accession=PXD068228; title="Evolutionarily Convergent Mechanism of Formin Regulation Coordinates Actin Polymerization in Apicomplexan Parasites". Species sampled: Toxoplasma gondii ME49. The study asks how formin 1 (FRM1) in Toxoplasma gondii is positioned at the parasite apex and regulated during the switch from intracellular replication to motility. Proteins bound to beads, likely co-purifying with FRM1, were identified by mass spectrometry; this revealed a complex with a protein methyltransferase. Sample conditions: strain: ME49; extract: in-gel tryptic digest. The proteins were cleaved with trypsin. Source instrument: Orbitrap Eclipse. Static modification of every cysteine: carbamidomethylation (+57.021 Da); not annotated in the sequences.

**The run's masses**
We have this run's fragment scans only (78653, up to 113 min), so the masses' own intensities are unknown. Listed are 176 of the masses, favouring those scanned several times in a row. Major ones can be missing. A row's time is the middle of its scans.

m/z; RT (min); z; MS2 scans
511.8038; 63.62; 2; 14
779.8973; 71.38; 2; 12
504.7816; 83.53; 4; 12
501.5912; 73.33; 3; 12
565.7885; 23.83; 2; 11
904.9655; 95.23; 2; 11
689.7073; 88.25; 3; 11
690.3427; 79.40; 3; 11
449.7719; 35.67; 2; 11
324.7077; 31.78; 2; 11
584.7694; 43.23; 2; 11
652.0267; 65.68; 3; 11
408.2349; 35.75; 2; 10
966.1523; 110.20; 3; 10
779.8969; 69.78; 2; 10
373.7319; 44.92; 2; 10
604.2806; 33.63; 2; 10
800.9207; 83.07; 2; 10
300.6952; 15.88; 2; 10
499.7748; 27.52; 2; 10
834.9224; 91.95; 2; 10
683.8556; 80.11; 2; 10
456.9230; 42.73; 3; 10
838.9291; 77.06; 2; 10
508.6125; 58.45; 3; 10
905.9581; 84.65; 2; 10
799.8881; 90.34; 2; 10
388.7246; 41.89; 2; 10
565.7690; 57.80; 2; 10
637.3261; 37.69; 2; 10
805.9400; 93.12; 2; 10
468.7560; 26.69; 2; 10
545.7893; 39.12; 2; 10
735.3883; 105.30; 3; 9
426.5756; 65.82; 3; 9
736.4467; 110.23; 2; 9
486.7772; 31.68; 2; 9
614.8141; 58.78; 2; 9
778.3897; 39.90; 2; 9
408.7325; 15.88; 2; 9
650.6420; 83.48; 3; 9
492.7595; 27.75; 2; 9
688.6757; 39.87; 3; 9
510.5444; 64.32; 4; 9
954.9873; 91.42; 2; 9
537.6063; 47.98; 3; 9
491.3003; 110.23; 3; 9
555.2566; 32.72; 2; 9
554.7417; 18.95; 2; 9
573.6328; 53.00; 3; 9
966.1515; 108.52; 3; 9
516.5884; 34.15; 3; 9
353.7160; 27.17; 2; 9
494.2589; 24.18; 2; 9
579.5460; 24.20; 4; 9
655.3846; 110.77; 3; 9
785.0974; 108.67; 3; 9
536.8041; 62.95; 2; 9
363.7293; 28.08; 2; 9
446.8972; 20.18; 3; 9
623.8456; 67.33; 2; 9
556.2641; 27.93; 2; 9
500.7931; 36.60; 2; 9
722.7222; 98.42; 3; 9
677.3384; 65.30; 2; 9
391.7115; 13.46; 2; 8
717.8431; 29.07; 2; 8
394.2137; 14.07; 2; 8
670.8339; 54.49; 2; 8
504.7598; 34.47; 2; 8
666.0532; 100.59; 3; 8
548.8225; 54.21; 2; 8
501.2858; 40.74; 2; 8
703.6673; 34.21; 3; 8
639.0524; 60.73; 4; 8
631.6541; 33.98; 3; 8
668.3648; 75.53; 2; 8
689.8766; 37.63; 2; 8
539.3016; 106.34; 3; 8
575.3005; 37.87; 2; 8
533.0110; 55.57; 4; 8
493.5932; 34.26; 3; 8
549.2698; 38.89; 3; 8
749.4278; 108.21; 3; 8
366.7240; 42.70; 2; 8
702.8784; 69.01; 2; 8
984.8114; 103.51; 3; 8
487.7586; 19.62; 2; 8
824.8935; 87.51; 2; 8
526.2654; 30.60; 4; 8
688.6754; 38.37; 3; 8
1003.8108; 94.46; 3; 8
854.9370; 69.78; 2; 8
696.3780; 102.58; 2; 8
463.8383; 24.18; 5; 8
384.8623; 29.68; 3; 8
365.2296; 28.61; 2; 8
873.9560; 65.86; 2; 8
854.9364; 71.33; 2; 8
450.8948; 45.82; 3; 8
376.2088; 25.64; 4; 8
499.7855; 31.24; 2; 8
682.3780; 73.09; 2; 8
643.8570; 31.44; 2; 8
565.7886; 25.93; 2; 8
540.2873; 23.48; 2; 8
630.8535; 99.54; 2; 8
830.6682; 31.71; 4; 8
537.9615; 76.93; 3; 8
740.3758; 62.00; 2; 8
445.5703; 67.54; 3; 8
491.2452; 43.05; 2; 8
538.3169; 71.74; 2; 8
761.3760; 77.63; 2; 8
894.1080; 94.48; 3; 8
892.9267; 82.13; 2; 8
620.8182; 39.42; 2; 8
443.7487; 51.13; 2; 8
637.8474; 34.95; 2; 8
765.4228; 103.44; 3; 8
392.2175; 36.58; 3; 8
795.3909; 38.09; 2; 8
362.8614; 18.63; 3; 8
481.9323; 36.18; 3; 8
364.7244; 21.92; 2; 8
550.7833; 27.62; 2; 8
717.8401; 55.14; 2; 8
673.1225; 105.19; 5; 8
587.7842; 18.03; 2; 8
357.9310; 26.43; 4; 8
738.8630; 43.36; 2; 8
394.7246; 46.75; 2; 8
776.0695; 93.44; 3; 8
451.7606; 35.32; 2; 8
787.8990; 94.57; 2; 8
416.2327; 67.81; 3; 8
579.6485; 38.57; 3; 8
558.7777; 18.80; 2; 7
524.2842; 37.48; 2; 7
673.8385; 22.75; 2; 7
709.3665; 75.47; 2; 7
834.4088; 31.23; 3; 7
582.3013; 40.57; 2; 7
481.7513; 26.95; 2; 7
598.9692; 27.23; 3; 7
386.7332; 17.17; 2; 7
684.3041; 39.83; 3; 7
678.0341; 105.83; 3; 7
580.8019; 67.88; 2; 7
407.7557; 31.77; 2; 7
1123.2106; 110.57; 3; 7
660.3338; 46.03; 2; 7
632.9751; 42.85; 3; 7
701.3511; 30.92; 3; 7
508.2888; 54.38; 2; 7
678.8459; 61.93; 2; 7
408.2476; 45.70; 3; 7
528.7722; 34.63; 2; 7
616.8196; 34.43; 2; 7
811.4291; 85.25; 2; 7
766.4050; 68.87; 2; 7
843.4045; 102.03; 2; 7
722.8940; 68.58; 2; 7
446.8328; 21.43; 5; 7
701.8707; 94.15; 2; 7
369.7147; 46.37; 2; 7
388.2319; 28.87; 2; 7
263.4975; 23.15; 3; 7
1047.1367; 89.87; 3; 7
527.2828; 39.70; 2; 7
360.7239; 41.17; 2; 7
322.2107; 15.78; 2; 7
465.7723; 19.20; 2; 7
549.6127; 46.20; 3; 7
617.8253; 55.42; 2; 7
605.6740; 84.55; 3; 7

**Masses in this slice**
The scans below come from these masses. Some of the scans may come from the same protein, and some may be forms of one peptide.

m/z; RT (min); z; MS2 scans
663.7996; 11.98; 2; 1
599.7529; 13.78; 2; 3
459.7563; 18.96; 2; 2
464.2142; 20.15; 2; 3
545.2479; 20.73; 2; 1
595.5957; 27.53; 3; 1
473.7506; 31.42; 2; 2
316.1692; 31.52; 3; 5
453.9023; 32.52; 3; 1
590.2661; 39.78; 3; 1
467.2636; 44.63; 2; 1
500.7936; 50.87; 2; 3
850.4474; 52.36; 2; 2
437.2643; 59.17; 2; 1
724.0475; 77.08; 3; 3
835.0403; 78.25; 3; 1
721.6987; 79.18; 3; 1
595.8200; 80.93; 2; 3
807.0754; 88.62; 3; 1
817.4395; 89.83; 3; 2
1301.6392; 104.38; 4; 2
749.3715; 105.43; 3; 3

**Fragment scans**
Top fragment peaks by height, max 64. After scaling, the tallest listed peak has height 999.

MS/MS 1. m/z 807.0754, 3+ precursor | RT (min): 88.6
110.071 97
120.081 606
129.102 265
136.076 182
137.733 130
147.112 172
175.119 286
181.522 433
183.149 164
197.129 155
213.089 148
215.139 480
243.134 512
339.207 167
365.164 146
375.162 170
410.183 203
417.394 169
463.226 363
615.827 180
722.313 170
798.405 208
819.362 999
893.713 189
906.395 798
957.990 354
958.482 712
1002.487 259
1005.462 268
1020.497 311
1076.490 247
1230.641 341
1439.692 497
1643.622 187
Peak labels: 175.119 [y1]; 463.226 [y5]; 722.313 [y8]; 819.362 [y9]; 410.183 [y9^2]; 906.395 [y10]; 1005.462 [y11]; 1076.490 [y12]; 215.139 [b2]; 1020.497 [b10]; 1230.641 [b12]; 197.129 [b2-H2O]; 1002.487 [b10-H2O]; 120.081 [F immonium]
Call: LTVGETQGSFPLLAVSPSGDSGGSR (probable)

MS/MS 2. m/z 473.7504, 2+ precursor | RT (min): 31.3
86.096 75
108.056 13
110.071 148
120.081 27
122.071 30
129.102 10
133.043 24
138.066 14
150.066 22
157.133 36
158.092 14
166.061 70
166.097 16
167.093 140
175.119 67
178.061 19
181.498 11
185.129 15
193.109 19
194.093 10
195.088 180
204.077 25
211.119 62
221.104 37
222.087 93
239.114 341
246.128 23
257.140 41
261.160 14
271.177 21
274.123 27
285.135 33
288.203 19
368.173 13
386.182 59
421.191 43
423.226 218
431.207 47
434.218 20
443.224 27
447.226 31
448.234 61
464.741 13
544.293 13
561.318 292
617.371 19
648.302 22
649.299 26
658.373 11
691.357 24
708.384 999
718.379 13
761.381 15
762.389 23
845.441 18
Peak labels: 175.119 [y1]; 288.203 [y2]; 448.234 [y3]; 561.318 [y4]; 708.384 [y5]; 845.441 [y6]; 423.226 [y6^2]; 239.114 [b2]; 386.182 [b3]; 158.092 [y1-NH3]; 271.177 [y2-NH3]; 431.207 [y3-NH3]; 544.293 [y4-NH3]; 691.357 [y5-NH3]; 221.104 [b2-H2O]; 368.173 [b3-H2O]; 211.119 [a2]; 464.741 [p-H2O^2]; 246.128 [int LC-CO]; 257.140 [int HF-CO]; 261.160 [int FL]; 274.123 [int LC]; 285.135 [int HF]; 421.191 [int FLC]; 86.096 [L/I immonium]; 110.071 [H immonium]; 120.081 [F immonium]; 133.043 [C(cam) immonium]
Call: THFLCIR (secure)

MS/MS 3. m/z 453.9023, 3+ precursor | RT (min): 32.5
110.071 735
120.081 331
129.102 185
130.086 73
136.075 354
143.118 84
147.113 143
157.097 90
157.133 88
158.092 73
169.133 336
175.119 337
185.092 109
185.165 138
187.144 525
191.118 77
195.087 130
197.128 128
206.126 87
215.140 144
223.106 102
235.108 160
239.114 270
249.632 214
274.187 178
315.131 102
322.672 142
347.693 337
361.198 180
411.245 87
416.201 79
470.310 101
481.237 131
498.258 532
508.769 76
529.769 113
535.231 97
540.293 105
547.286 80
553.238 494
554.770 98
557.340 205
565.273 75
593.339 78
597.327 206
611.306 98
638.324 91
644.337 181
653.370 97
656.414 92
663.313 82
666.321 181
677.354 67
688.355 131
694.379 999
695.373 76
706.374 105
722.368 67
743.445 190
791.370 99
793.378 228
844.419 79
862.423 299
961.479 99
Peak labels: 175.119 [y1]; 361.198 [y2]; 498.258 [y3]; 249.632 [y3^2]; 597.327 [y4]; 694.379 [y5]; 347.693 [y5^2]; 239.114 [b2]; 553.238 [b6]; 666.321 [b7]; 158.092 [y1-NH3]; 481.237 [y3-NH3]; 677.354 [y5-NH3]; 535.231 [b6-H2O]; 638.324 [a7]; 169.133 [int PV-CO]; 195.087 [int HG]; 197.128 [int PV]; 315.131 [int GEAG]; 110.071 [H immonium]
Call: THGEAGIPVHWR (secure)
Probable second peptide in the scan: YSVSPVVR, charge 2, m/z 453.76; its peaks: 274.187 [y2]; 470.310 [y4]; 557.340 [y5]; 656.414 [y6]; 743.445 [y7]

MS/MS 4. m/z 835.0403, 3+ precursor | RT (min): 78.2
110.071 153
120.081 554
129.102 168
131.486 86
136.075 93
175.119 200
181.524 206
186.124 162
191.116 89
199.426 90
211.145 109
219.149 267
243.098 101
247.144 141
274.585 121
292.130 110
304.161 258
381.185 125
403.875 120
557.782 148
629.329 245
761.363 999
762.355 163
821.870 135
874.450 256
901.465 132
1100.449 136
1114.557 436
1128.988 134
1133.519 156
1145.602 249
Peak labels: 175.119 [y1]; 761.363 [y6]; 381.185 [y6^2]; 874.450 [y7]; 1133.519 [y10]; 821.870 [y15^2]; 1128.988 [y20^2]; 247.144 [b2]; 304.161 [b3]; 219.149 [a2]; 211.145 [int IP]; 110.071 [H immonium]; 120.081 [F immonium]; 136.075 [Y immonium]
Call: VFGCSYFHDGSLSGDIPTEQMR (probable)

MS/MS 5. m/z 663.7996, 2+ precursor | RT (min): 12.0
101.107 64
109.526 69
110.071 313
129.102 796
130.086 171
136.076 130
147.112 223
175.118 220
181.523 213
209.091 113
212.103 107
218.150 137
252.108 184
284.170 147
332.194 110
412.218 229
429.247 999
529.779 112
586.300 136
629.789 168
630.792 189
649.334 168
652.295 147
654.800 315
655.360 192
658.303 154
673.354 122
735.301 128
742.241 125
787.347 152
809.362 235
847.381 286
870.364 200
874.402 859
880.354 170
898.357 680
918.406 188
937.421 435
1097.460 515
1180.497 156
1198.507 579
Peak labels: 147.112 [y1]; 218.150 [y2]; 332.194 [y3]; 429.247 [y4]; 649.334 [y6]; 809.362 [y7]; 937.421 [y9]; 1097.460 [y10]; 1198.507 [y11]; 735.301 [b7]; 898.357 [b8]; 1180.497 [b11]; 129.102 [y1-H2O]; 130.086 [y1-NH3]; 412.218 [y4-NH3]; 880.354 [b8-H2O]; 101.107 [a1]; 870.364 [a8]; 654.800 [p-H2O^2]; 212.103 [int PN]; 136.076 [Y immonium]
Call: KTCGACGYPNAK (secure)

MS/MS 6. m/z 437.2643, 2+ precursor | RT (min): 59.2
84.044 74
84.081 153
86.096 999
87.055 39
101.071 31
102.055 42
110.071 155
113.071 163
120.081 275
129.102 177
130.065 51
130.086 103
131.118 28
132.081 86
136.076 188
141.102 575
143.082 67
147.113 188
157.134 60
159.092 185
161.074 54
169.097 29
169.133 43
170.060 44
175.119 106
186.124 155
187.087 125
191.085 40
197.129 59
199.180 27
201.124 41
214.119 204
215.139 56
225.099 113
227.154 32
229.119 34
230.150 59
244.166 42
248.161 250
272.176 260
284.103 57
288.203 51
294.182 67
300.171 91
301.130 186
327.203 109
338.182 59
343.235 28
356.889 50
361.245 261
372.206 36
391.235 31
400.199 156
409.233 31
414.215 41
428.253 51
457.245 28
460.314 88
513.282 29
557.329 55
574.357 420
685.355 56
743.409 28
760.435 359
Peak labels: 147.113 [y1]; 248.161 [y2]; 361.245 [y3]; 460.314 [y4]; 574.357 [y5]; 760.435 [y6]; 300.171 [b2]; 414.215 [b3]; 513.282 [b4]; 129.102 [y1-H2O]; 130.086 [y1-NH3]; 230.150 [y2-H2O]; 343.235 [y3-H2O]; 557.329 [y5-NH3]; 743.409 [y6-NH3]; 372.206 [y6-NH3^2]; 272.176 [a2]; 186.124 [int NV-CO]; 197.129 [int LT-H2O]; 214.119 [int NV]; 215.139 [int LT]; 301.130 [int WN]; 327.203 [int NVL]; 400.199 [int WNV]; 428.253 [int NVLT]; 84.081 [K-NH3 immonium]; 86.096 [L/I immonium]; 87.055 [N immonium]; 159.092 [W immonium]
Call: LWNVLTK (secure)

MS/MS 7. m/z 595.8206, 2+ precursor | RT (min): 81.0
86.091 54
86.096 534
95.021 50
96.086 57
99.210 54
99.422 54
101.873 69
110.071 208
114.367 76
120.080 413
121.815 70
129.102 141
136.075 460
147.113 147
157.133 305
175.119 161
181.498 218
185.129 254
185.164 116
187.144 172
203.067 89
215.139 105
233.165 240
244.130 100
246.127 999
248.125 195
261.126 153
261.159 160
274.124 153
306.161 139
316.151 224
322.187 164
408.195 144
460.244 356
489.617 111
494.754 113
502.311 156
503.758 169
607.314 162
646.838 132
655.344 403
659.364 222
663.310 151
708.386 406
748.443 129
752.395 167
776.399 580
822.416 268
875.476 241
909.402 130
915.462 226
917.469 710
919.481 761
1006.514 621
Peak labels: 175.119 [y1]; 322.187 [y2]; 708.386 [y5]; 822.416 [y6]; 919.481 [y7]; 460.244 [y7^2]; 1006.514 [y8]; 503.758 [y8^2]; 185.129 [b2]; 494.754 [y8-H2O^2]; 157.133 [a2]; 86.096 [L/I immonium]; 120.080 [F immonium]
Call: ALSPNSWLFR (secure)

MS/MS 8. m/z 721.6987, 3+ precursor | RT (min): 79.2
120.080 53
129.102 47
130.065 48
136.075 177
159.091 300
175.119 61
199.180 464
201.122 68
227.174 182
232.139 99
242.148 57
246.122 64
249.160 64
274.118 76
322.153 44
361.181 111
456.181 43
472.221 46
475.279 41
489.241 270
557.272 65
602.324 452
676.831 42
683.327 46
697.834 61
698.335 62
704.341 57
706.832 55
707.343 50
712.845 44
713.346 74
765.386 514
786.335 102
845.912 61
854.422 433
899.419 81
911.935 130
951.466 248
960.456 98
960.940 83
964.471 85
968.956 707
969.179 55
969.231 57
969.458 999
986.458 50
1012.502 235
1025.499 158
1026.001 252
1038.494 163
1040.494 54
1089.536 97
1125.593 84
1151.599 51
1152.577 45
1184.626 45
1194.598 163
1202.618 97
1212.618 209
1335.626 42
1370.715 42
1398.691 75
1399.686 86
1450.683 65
Peak labels: 175.119 [y1]; 232.139 [y2]; 361.181 [y3]; 489.241 [y4]; 602.324 [y5]; 765.386 [y6]; 951.466 [y7]; 1038.494 [y8]; 1450.683 [y12]; 854.422 [y14^2]; 911.935 [y15^2]; 968.956 [y16^2]; 1025.499 [y17^2]; 227.174 [b2]; 1012.502 [b9]; 1125.593 [b10]; 1212.618 [b11]; 1398.691 [b12]; 1335.626 [y11-H2O]; 845.912 [y14-NH3^2]; 1194.598 [b11-H2O]; 199.180 [a2]; 1184.626 [a11]; 201.122 [int IS]; 242.148 [int LQ]; 246.122 [int SW-CO]; 274.118 [int SW]; 136.075 [Y immonium]; 159.091 [W immonium]; 969.458 [y16^2 iso1]; 1026.001 [y17^2 iso1]; 1399.686 [b12 iso1]
Call: LLNDTRPSDISWYLQEGR (secure)

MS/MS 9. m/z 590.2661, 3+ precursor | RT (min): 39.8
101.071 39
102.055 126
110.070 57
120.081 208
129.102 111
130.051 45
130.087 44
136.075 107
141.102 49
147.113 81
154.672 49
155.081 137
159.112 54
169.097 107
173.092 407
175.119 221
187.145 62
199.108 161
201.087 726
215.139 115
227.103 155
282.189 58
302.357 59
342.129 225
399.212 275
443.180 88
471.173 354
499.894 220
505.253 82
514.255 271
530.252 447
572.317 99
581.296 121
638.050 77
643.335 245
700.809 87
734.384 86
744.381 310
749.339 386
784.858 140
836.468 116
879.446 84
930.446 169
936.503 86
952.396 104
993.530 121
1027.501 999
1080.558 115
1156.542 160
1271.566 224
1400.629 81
Peak labels: 175.119 [y1]; 399.212 [y3]; 530.252 [y4]; 643.335 [y5]; 744.381 [y6]; 930.446 [y8]; 1027.501 [y9]; 514.255 [y9^2]; 1156.542 [y10]; 1271.566 [y11]; 700.809 [y12^2]; 749.339 [y13^2]; 499.894 [y13^3]; 784.858 [y14^2]; 201.087 [b2]; 505.253 [y9-H2O^2]; 173.092 [a2]; 141.102 [int AP-CO]; 155.081 [int PG]; 169.097 [int AP]; 187.145 [int TL-CO]; 199.108 [int PE-CO]; 215.139 [int TL]; 227.103 [int PE]; 342.129 [int PED]; 471.173 [int PEDE]; 102.055 [E immonium]; 110.070 [H immonium]
Call: AEAPEDEPGETLMSHR (secure)

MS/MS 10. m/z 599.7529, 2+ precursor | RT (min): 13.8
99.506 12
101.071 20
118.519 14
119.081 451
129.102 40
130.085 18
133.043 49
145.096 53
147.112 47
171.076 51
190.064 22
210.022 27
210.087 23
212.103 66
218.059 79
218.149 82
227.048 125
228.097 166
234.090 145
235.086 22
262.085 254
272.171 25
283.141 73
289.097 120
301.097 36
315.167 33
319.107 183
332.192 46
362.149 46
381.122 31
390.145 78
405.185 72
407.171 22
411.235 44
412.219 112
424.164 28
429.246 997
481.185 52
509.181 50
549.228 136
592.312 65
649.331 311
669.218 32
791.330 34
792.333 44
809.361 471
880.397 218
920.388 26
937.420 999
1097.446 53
Relative to scan 5, the neutral mass is about 128.09 Da lighter. Shared peaks include that scan's y1, y2, y3, y4, y6, y7, y9 and y10.
Peak labels: 147.112 [y1]; 218.149 [y2]; 332.192 [y3]; 429.246 [y4]; 592.312 [y5]; 649.331 [y6]; 809.361 [y7]; 405.185 [y7^2]; 880.397 [y8]; 937.420 [y9]; 1097.446 [y10]; 549.228 [y10^2]; 262.085 [b2]; 319.107 [b3]; 390.145 [b4]; 129.102 [y1-H2O]; 130.085 [y1-NH3]; 315.167 [y3-NH3]; 411.235 [y4-H2O]; 412.219 [y4-NH3]; 792.333 [y7-NH3]; 920.388 [y9-NH3]; 301.097 [b3-H2O]; 234.090 [a2]; 362.149 [a4]; 190.064 [int CG-CO]; 212.103 [int PN]; 218.059 [int CG]; 283.141 [int PNA]; 289.097 [int CGA]; 381.122 [int CGY]; 133.043 [C(cam) immonium]
Call: TCGACGYPNAK (secure)

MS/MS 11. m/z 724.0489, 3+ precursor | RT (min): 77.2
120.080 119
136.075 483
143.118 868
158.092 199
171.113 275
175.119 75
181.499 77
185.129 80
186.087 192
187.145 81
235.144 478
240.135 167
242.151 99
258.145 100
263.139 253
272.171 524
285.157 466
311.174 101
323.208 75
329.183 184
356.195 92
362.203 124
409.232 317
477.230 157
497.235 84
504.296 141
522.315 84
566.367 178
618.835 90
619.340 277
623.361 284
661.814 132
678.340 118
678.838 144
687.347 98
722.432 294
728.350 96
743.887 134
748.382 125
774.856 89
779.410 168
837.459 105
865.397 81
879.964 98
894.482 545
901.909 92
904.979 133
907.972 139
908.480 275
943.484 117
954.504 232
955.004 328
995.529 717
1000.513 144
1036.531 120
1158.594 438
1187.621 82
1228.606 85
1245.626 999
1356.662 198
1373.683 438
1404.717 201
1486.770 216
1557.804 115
Peak labels: 175.119 [y1]; 272.171 [y2]; 409.232 [y3]; 522.315 [y4]; 623.361 [y5]; 722.432 [y6]; 837.459 [y7]; 894.482 [y8]; 995.529 [y9]; 1158.594 [y10]; 1245.626 [y11]; 1373.683 [y12]; 687.347 [y12^2]; 1486.770 [y13]; 743.887 [y13^2]; 1557.804 [y14]; 779.410 [y14^2]; 907.972 [y17^2]; 1000.513 [y19^2]; 171.113 [b2]; 285.157 [b3]; 356.195 [b4]; 158.092 [y1-NH3]; 1228.606 [y11-NH3]; 1356.662 [y12-NH3]; 678.340 [y12-H2O^2]; 678.838 [y12-NH3^2]; 908.480 [b10-NH3]; 143.118 [a2]; 185.129 [int LA]; 186.087 [int NA]; 240.135 [int GSL-H2O]; 242.151 [int LQ]; 258.145 [int GSL]; 311.174 [int LQS-H2O]; 329.183 [int LQS]; 136.075 [Y immonium]
Call: GINAGSLALQSYTGDVTLHPR (secure)

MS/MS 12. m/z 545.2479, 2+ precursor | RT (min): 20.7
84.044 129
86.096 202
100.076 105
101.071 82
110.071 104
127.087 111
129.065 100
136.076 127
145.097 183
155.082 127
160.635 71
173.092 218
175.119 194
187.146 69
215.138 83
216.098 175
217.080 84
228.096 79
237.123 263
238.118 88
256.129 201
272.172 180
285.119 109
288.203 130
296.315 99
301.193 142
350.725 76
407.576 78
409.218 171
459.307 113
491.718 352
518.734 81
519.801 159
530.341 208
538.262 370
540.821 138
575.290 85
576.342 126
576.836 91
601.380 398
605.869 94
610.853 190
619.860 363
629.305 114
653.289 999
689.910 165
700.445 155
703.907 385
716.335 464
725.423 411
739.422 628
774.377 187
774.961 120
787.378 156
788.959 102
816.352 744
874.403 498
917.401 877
Peak labels: 175.119 [y1]; 409.218 [y3]; 538.262 [y4]; 653.289 [y5]; 816.352 [y6]; 917.401 [y7]; 173.092 [b2]; 155.082 [b2-H2O]; 256.129 [b3-H2O]; 145.097 [a2]; 84.044 [E-H2O immonium]; 136.076 [Y immonium]
Call: ATTYDEYAR (secure)

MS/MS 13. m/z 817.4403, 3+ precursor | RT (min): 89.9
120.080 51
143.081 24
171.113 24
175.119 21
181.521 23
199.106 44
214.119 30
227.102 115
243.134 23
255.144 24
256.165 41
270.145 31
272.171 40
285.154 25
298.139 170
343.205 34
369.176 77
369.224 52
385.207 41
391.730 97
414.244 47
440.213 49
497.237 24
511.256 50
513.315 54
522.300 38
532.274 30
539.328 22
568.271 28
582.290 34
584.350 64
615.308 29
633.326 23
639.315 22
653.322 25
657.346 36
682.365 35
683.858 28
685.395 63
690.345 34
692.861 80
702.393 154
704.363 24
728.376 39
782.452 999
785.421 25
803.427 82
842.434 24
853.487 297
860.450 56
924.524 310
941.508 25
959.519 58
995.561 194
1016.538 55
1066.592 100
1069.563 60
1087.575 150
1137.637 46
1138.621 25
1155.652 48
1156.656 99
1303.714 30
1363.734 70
Peak labels: 175.119 [y1]; 272.171 [y2]; 343.205 [y3]; 414.244 [y4]; 513.315 [y5]; 584.350 [y6]; 685.395 [y7]; 782.452 [y8]; 391.730 [y8^2]; 853.487 [y9]; 924.524 [y10]; 995.561 [y11]; 1066.592 [y12]; 1137.637 [y13]; 1363.734 [y15]; 682.365 [y15^2]; 143.081 [b2]; 256.165 [b3]; 385.207 [b4]; 532.274 [b5]; 633.326 [b6]; 690.345 [b7]; 803.427 [b8]; 860.450 [b9]; 959.519 [b10]; 1016.538 [b11]; 1087.575 [b12]; 255.144 [y2-NH3]; 615.308 [b6-H2O]; 785.421 [b8-H2O]; 842.434 [b9-H2O]; 941.508 [b10-H2O]; 1069.563 [b12-H2O]; 171.113 [int GL]; 199.106 [int PT]; 214.119 [int GVG]; 227.102 [int PE]; 243.134 [int LE]; 270.145 [int APT]; 285.154 [int GVGA]; 298.139 [int APE]; 369.176 [int APEA]; 440.213 [int PEAAA]; 120.080 [F immonium]
Call: AALEFTGLGVGAPEAAAAAPTAVAAPR (secure)

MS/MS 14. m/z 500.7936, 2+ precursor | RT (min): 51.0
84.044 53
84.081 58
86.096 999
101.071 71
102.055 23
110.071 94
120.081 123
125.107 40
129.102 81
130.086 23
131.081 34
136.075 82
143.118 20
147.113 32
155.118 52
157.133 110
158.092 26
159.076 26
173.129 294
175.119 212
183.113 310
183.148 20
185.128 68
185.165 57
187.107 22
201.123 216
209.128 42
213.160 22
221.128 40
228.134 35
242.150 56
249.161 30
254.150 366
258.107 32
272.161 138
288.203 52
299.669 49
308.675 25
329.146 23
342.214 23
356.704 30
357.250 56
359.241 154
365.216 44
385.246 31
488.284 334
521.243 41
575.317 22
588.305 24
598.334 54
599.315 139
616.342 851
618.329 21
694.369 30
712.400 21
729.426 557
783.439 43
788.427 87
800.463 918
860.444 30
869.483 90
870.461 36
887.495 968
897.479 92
Peak labels: 175.119 [y1]; 288.203 [y2]; 359.241 [y3]; 488.284 [y4]; 616.342 [y5]; 308.675 [y5^2]; 729.426 [y6]; 365.216 [y6^2]; 800.463 [y7]; 887.495 [y8]; 201.123 [b2]; 272.161 [b3]; 385.246 [b4]; 158.092 [y1-NH3]; 342.214 [y3-NH3]; 598.334 [y5-H2O]; 599.315 [y5-NH3]; 299.669 [y5-H2O^2]; 712.400 [y6-NH3]; 356.704 [y6-NH3^2]; 783.439 [y7-NH3]; 869.483 [y8-H2O]; 870.461 [y8-NH3]; 183.113 [b2-H2O]; 254.150 [b3-H2O]; 173.129 [a2]; 357.250 [a4]; 131.081 [int SA-CO]; 157.133 [int AL-CO]; 159.076 [int SA]; 185.128 [int AL]; 242.150 [int LQ]; 258.107 [int QE]; 329.146 [int QEA]; 84.044 [E-H2O immonium]; 86.096 [L/I immonium]; 101.071 [Q immonium]; 102.055 [E immonium]
Call: LSALQEALR (secure)

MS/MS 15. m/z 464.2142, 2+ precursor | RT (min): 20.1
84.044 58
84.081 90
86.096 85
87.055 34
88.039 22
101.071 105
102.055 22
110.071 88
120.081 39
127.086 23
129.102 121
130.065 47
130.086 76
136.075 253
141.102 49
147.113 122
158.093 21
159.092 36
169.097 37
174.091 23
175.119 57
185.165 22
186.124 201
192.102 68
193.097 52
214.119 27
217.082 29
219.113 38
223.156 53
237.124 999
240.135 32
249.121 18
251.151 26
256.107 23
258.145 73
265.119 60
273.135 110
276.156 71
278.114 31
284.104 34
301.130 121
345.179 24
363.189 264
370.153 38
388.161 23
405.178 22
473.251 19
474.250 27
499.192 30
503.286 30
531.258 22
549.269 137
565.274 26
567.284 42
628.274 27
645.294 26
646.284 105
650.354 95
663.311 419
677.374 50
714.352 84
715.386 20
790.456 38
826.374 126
Peak labels: 147.113 [y1]; 276.156 [y2]; 363.189 [y3]; 549.269 [y4]; 663.311 [y5]; 826.374 [y6]; 265.119 [b2]; 129.102 [y1-H2O]; 130.086 [y1-NH3]; 258.145 [y2-H2O]; 345.179 [y3-H2O]; 531.258 [y4-H2O]; 645.294 [y5-H2O]; 646.284 [y5-NH3]; 405.178 [y6-NH3^2]; 237.124 [a2]; 217.082 [int SE]; 273.135 [int NW-CO]; 278.114 [int YN]; 301.130 [int NW]; 370.153 [int NWS-H2O]; 388.161 [int NWS]; 84.044 [E-H2O immonium]; 84.081 [K-NH3 immonium]; 87.055 [N immonium]; 102.055 [E immonium]; 136.075 [Y immonium]; 159.092 [W immonium]
Call: TYNWSEK (secure)

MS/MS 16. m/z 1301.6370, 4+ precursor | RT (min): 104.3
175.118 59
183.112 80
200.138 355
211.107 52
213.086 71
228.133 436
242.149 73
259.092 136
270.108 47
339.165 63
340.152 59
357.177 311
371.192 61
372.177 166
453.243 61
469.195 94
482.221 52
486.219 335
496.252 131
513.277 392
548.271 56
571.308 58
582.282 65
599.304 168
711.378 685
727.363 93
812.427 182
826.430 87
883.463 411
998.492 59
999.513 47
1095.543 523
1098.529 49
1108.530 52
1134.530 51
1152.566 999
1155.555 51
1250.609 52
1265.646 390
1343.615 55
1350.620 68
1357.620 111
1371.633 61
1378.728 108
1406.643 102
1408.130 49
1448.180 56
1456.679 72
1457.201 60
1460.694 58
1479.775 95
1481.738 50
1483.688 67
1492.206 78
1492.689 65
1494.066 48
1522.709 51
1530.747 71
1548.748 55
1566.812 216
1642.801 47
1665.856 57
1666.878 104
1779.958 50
Peak labels: no assignments
Call: none found

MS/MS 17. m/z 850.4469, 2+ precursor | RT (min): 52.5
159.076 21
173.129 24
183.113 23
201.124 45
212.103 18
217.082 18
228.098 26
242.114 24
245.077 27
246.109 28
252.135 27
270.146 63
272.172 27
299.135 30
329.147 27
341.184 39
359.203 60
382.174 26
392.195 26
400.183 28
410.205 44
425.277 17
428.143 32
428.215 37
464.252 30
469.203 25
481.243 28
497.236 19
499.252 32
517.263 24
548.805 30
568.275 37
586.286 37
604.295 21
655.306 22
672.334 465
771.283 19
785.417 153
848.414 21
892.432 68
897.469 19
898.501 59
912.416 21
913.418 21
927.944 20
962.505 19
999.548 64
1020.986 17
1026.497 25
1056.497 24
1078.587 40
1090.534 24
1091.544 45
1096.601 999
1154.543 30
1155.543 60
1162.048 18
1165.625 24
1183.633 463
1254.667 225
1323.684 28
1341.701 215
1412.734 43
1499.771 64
Peak labels: 272.172 [y2]; 359.203 [y3]; 672.334 [y6]; 785.417 [y7]; 898.501 [y8]; 999.548 [y9]; 1096.601 [y10]; 548.805 [y10^2]; 1183.633 [y11]; 1254.667 [y12]; 1412.734 [y14]; 1499.771 [y15]; 201.124 [b2]; 517.263 [b6]; 604.295 [b7]; 1341.701 [b14]; 655.306 [y6-NH3]; 1078.587 [y10-H2O]; 1165.625 [y11-H2O]; 183.113 [b2-H2O]; 270.146 [b3-H2O]; 341.184 [b4-H2O]; 428.215 [b5-H2O]; 499.252 [b6-H2O]; 586.286 [b7-H2O]; 897.469 [b10-H2O]; 1323.684 [b14-H2O]; 173.129 [a2]; 159.076 [int SA]; 217.082 [int SE]; 228.098 [int SAS-H2O]; 246.109 [int SAS]; 425.277 [int PTLL]
Call: VTSASASPTLLPSESPR (secure)

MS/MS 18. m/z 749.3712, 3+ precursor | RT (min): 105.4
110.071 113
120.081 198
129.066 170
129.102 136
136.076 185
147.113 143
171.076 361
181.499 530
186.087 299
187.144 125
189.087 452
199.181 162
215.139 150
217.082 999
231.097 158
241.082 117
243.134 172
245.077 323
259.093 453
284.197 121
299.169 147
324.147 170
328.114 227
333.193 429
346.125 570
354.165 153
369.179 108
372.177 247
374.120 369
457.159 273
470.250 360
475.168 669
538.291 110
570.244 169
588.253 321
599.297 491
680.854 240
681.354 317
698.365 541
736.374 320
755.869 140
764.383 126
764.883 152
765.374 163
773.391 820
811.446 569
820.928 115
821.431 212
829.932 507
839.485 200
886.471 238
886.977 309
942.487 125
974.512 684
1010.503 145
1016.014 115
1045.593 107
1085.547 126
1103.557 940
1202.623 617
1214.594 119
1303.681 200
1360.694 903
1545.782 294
Peak labels: 147.113 [y1]; 333.193 [y2]; 470.250 [y3]; 599.297 [y4]; 698.365 [y5]; 811.446 [y6]; 974.512 [y7]; 1103.557 [y8]; 1202.623 [y9]; 1303.681 [y10]; 1360.694 [y11]; 680.854 [y11^2]; 1545.782 [y13]; 773.391 [y13^2]; 829.932 [y14^2]; 886.471 [y15^2]; 217.082 [b2]; 346.125 [b3]; 475.168 [b4]; 588.253 [b5]; 129.102 [y1-H2O]; 1085.547 [y8-H2O]; 736.374 [y12-NH3^2]; 764.383 [y13-H2O^2]; 764.883 [y13-NH3^2]; 820.928 [y14-H2O^2]; 942.487 [y16-NH3^2]; 328.114 [b3-H2O]; 457.159 [b4-H2O]; 570.244 [b5-H2O]; 189.087 [a2]; 186.087 [int GQ]; 215.139 [int EL-CO]; 231.097 [int EE-CO]; 241.082 [int EE-H2O]; 243.134 [int EL]; 245.077 [int DE]; 259.093 [int EE]; 284.197 [int LLG]; 299.169 [int LGQ]; 324.147 [int HW]; 354.165 [int EEL-H2O]; 372.177 [int EEL]; 374.120 [int DEE]; 110.071 [H immonium]; 136.076 [Y immonium]; 681.354 [y11^2 iso1]; 821.431 [y14-H2O^2 iso1]; 886.977 [y15^2 iso1]
Call: TDEELLGQGTVEYLVEHWK (secure)

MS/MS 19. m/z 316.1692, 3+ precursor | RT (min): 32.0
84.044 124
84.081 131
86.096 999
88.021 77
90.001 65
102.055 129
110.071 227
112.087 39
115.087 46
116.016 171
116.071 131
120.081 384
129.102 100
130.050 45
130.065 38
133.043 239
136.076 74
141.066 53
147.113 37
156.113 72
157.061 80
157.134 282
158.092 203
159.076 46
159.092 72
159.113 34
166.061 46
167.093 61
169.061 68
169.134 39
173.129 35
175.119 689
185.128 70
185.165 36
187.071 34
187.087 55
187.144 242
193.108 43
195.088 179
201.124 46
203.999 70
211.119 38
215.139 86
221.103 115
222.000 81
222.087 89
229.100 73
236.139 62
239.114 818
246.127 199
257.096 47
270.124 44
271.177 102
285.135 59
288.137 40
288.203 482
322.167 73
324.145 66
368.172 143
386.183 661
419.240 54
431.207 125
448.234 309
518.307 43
Same neutral mass as scan 2, at another charge. The peaks in common include that scan's b2, b3, y1, y2 and y3.
Peak labels: 175.119 [y1]; 288.203 [y2]; 448.234 [y3]; 239.114 [b2]; 386.183 [b3]; 158.092 [y1-NH3]; 271.177 [y2-NH3]; 431.207 [y3-NH3]; 221.103 [b2-H2O]; 368.172 [b3-H2O]; 211.119 [a2]; 285.135 [int HF]; 86.096 [L/I immonium]; 110.071 [H immonium]; 112.087 [R-NH3 immonium]; 120.081 [F immonium]; 133.043 [C(cam) immonium]
Call: THFLCIR (secure)

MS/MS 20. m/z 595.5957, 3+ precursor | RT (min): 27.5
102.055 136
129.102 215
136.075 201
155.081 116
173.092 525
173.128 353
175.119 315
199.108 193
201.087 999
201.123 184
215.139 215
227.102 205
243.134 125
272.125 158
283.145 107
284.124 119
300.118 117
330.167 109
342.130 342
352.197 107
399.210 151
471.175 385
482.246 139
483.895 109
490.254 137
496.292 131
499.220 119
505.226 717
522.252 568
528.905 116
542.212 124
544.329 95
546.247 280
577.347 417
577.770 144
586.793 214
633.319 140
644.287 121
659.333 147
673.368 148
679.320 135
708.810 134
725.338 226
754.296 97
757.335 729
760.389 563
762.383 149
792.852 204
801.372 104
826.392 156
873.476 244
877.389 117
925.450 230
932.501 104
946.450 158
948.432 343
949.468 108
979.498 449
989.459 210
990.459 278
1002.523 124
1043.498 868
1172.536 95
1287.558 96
Relative to scan 9, the neutral mass is about 15.99 Da heavier. The peaks in common include scan 9's b2, y1 and y3. Shifted by that mass, divided by the ion's charge: that scan's y4 to 546.247, y5 to 659.333, y8 to 946.450, y9 to 1043.498, y9^2 to 522.252.
Peak labels: 175.119 [y1]; 399.210 [y3]; 546.247 [y4]; 659.333 [y5]; 330.167 [y5^2]; 760.389 [y6]; 946.450 [y8]; 1043.498 [y9]; 522.252 [y9^2]; 1172.536 [y10]; 1287.558 [y11]; 644.287 [y11^2]; 708.810 [y12^2]; 757.335 [y13^2]; 505.226 [y13^3]; 792.852 [y14^2]; 528.905 [y14^3]; 201.087 [b2]; 272.125 [b3]; 482.246 [y4-CH4SO]; 979.498 [y9-CH4SO]; 490.254 [y9-CH4SO^2]; 577.770 [y10-H2O^2]; 725.338 [y13-CH4SO^2]; 173.092 [a2]; 155.081 [int PG]; 199.108 [int PE-CO]; 215.139 [int TL]; 227.102 [int PE]; 284.124 [int EPG]; 342.130 [int PED]; 471.175 [int PEDE]; 102.055 [E immonium]
Call: AEAPEDEPGETLM(ox)SHR (secure)

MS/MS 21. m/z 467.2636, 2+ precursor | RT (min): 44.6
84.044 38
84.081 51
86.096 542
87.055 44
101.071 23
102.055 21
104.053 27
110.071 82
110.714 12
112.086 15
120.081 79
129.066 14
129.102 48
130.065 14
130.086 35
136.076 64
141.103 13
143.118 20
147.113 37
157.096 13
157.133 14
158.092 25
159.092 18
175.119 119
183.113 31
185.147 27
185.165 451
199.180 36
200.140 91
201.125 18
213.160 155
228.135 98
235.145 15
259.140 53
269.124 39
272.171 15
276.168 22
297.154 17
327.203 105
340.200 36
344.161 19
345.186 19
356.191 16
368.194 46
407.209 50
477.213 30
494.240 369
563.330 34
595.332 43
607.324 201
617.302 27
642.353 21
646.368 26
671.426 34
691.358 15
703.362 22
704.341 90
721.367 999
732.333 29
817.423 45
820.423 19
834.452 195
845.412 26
Peak labels: 175.119 [y1]; 276.168 [y2]; 407.209 [y3]; 494.240 [y4]; 607.324 [y5]; 721.367 [y6]; 834.452 [y7]; 213.160 [b2]; 327.203 [b3]; 158.092 [y1-NH3]; 259.140 [y2-NH3]; 477.213 [y4-NH3]; 703.362 [y6-H2O]; 704.341 [y6-NH3]; 817.423 [y7-NH3]; 185.165 [a2]; 183.113 [int IS-H2O]; 200.140 [int LN-CO]; 201.125 [int IS]; 228.135 [int LN]; 86.096 [L/I immonium]; 87.055 [N immonium]; 104.053 [M immonium]; 112.086 [R-NH3 immonium]
Call: VLNISMTR (secure)

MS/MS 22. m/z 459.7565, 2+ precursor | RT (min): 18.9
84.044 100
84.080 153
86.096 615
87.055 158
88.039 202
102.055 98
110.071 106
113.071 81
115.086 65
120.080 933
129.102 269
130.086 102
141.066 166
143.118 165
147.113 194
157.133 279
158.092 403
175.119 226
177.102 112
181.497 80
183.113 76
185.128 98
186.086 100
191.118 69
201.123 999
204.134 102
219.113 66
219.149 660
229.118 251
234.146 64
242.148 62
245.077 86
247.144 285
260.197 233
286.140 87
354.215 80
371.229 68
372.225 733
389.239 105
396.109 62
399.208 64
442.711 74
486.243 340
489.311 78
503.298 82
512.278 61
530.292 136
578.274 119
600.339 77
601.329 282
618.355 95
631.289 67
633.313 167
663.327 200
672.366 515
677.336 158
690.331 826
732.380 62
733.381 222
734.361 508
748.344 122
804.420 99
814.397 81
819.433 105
Peak labels: 147.113 [y1]; 204.134 [y2]; 372.225 [y4]; 530.292 [y6]; 601.329 [y7]; 672.366 [y8]; 819.433 [y9]; 247.144 [b2]; 129.102 [y1-H2O]; 130.086 [y1-NH3]; 354.215 [y4-H2O]; 512.278 [y6-H2O]; 219.149 [a2]; 84.080 [K-NH3 immonium]; 120.080 [F immonium]
Call: VFAAGTPAGK (secure)
Probable second peptide in the scan: DLGFSSHR, charge 2, m/z 459.73; its peaks: 175.119 [y1]; 229.118 [b2]; 286.140 [b3]; 399.208 [y3]; 486.243 [y4]; 633.313 [y5]; 690.331 [y6]

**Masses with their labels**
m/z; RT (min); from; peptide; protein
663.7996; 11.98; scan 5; KTCGACGYPNAK; RPL37
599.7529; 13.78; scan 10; TCGACGYPNAK; RPL37
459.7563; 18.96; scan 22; VFAAGTPAGK; Phospholipase, patatin family protein (S8EWW8)
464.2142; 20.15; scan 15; TYNWSEK; RPL37
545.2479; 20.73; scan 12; ATTYDEYAR; Phospholipase, patatin family protein (S8EWW8)
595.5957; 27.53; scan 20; AEAPEDEPGETLM(ox)SHR; Phospholipase, patatin family protein (S8EWW8)
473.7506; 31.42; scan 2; THFLCIR; RPL37
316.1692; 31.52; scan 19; THFLCIR; RPL37
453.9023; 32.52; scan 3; THGEAGIPVHWR; Phospholipase, patatin family protein (S8EWW8)
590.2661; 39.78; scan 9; AEAPEDEPGETLMSHR; Phospholipase, patatin family protein (S8EWW8)
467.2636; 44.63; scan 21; VLNISMTR; Phospholipase, patatin family protein (S8EWW8)
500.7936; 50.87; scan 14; LSALQEALR; Phospholipase, patatin family protein (S8EWW8)
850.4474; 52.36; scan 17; VTSASASPTLLPSESPR; Phospholipase, patatin family protein (S8EWW8)
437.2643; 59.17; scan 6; LWNVLTK; Phospholipase, patatin family protein (S8EWW8)
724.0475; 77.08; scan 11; GINAGSLALQSYTGDVTLHPR; Phospholipase, patatin family protein (S8EWW8)
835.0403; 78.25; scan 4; VFGCSYFHDGSLSGDIPTEQMR; Phospholipase, patatin family protein (S8EWW8)
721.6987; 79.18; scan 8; LLNDTRPSDISWYLQEGR; Phospholipase, patatin family protein (S8EWW8)
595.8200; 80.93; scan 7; ALSPNSWLFR; Phospholipase, patatin family protein (S8EWW8)
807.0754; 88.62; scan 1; LTVGETQGSFPLLAVSPSGDSGGSR; Phospholipase, patatin family protein (S8EWW8)
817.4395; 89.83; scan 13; AALEFTGLGVGAPEAAAAAPTAVAAPR; Phospholipase, patatin family protein (S8EWW8)
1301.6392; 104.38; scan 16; unknown; -
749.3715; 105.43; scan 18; TDEELLGQGTVEYLVEHWK; Phospholipase, patatin family protein (S8EWW8)

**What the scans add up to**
- Scans 1, 3, 4, 6, 7, 8, 9, 11, 12, 13, 14, 17, 18, 20, 21 and 22: 15 peptides of Phospholipase, patatin family protein (TGME49_212130, S8EWW8). These scans cover residues 53-69, 106-130, 260-269, 289-315, 475-490, 496-504, 548-556, 675-710, 742-749, 803-824, 849-860, 901-921 and 930-947 of its 994 residues.
- Scans 2, 5, 10, 15 and 19: 4 peptides of Ribosomal protein L37 (RPL37, A0A125YUV2). These scans cover residues 18-24, 35-46 and 49-55 of its 98 residues.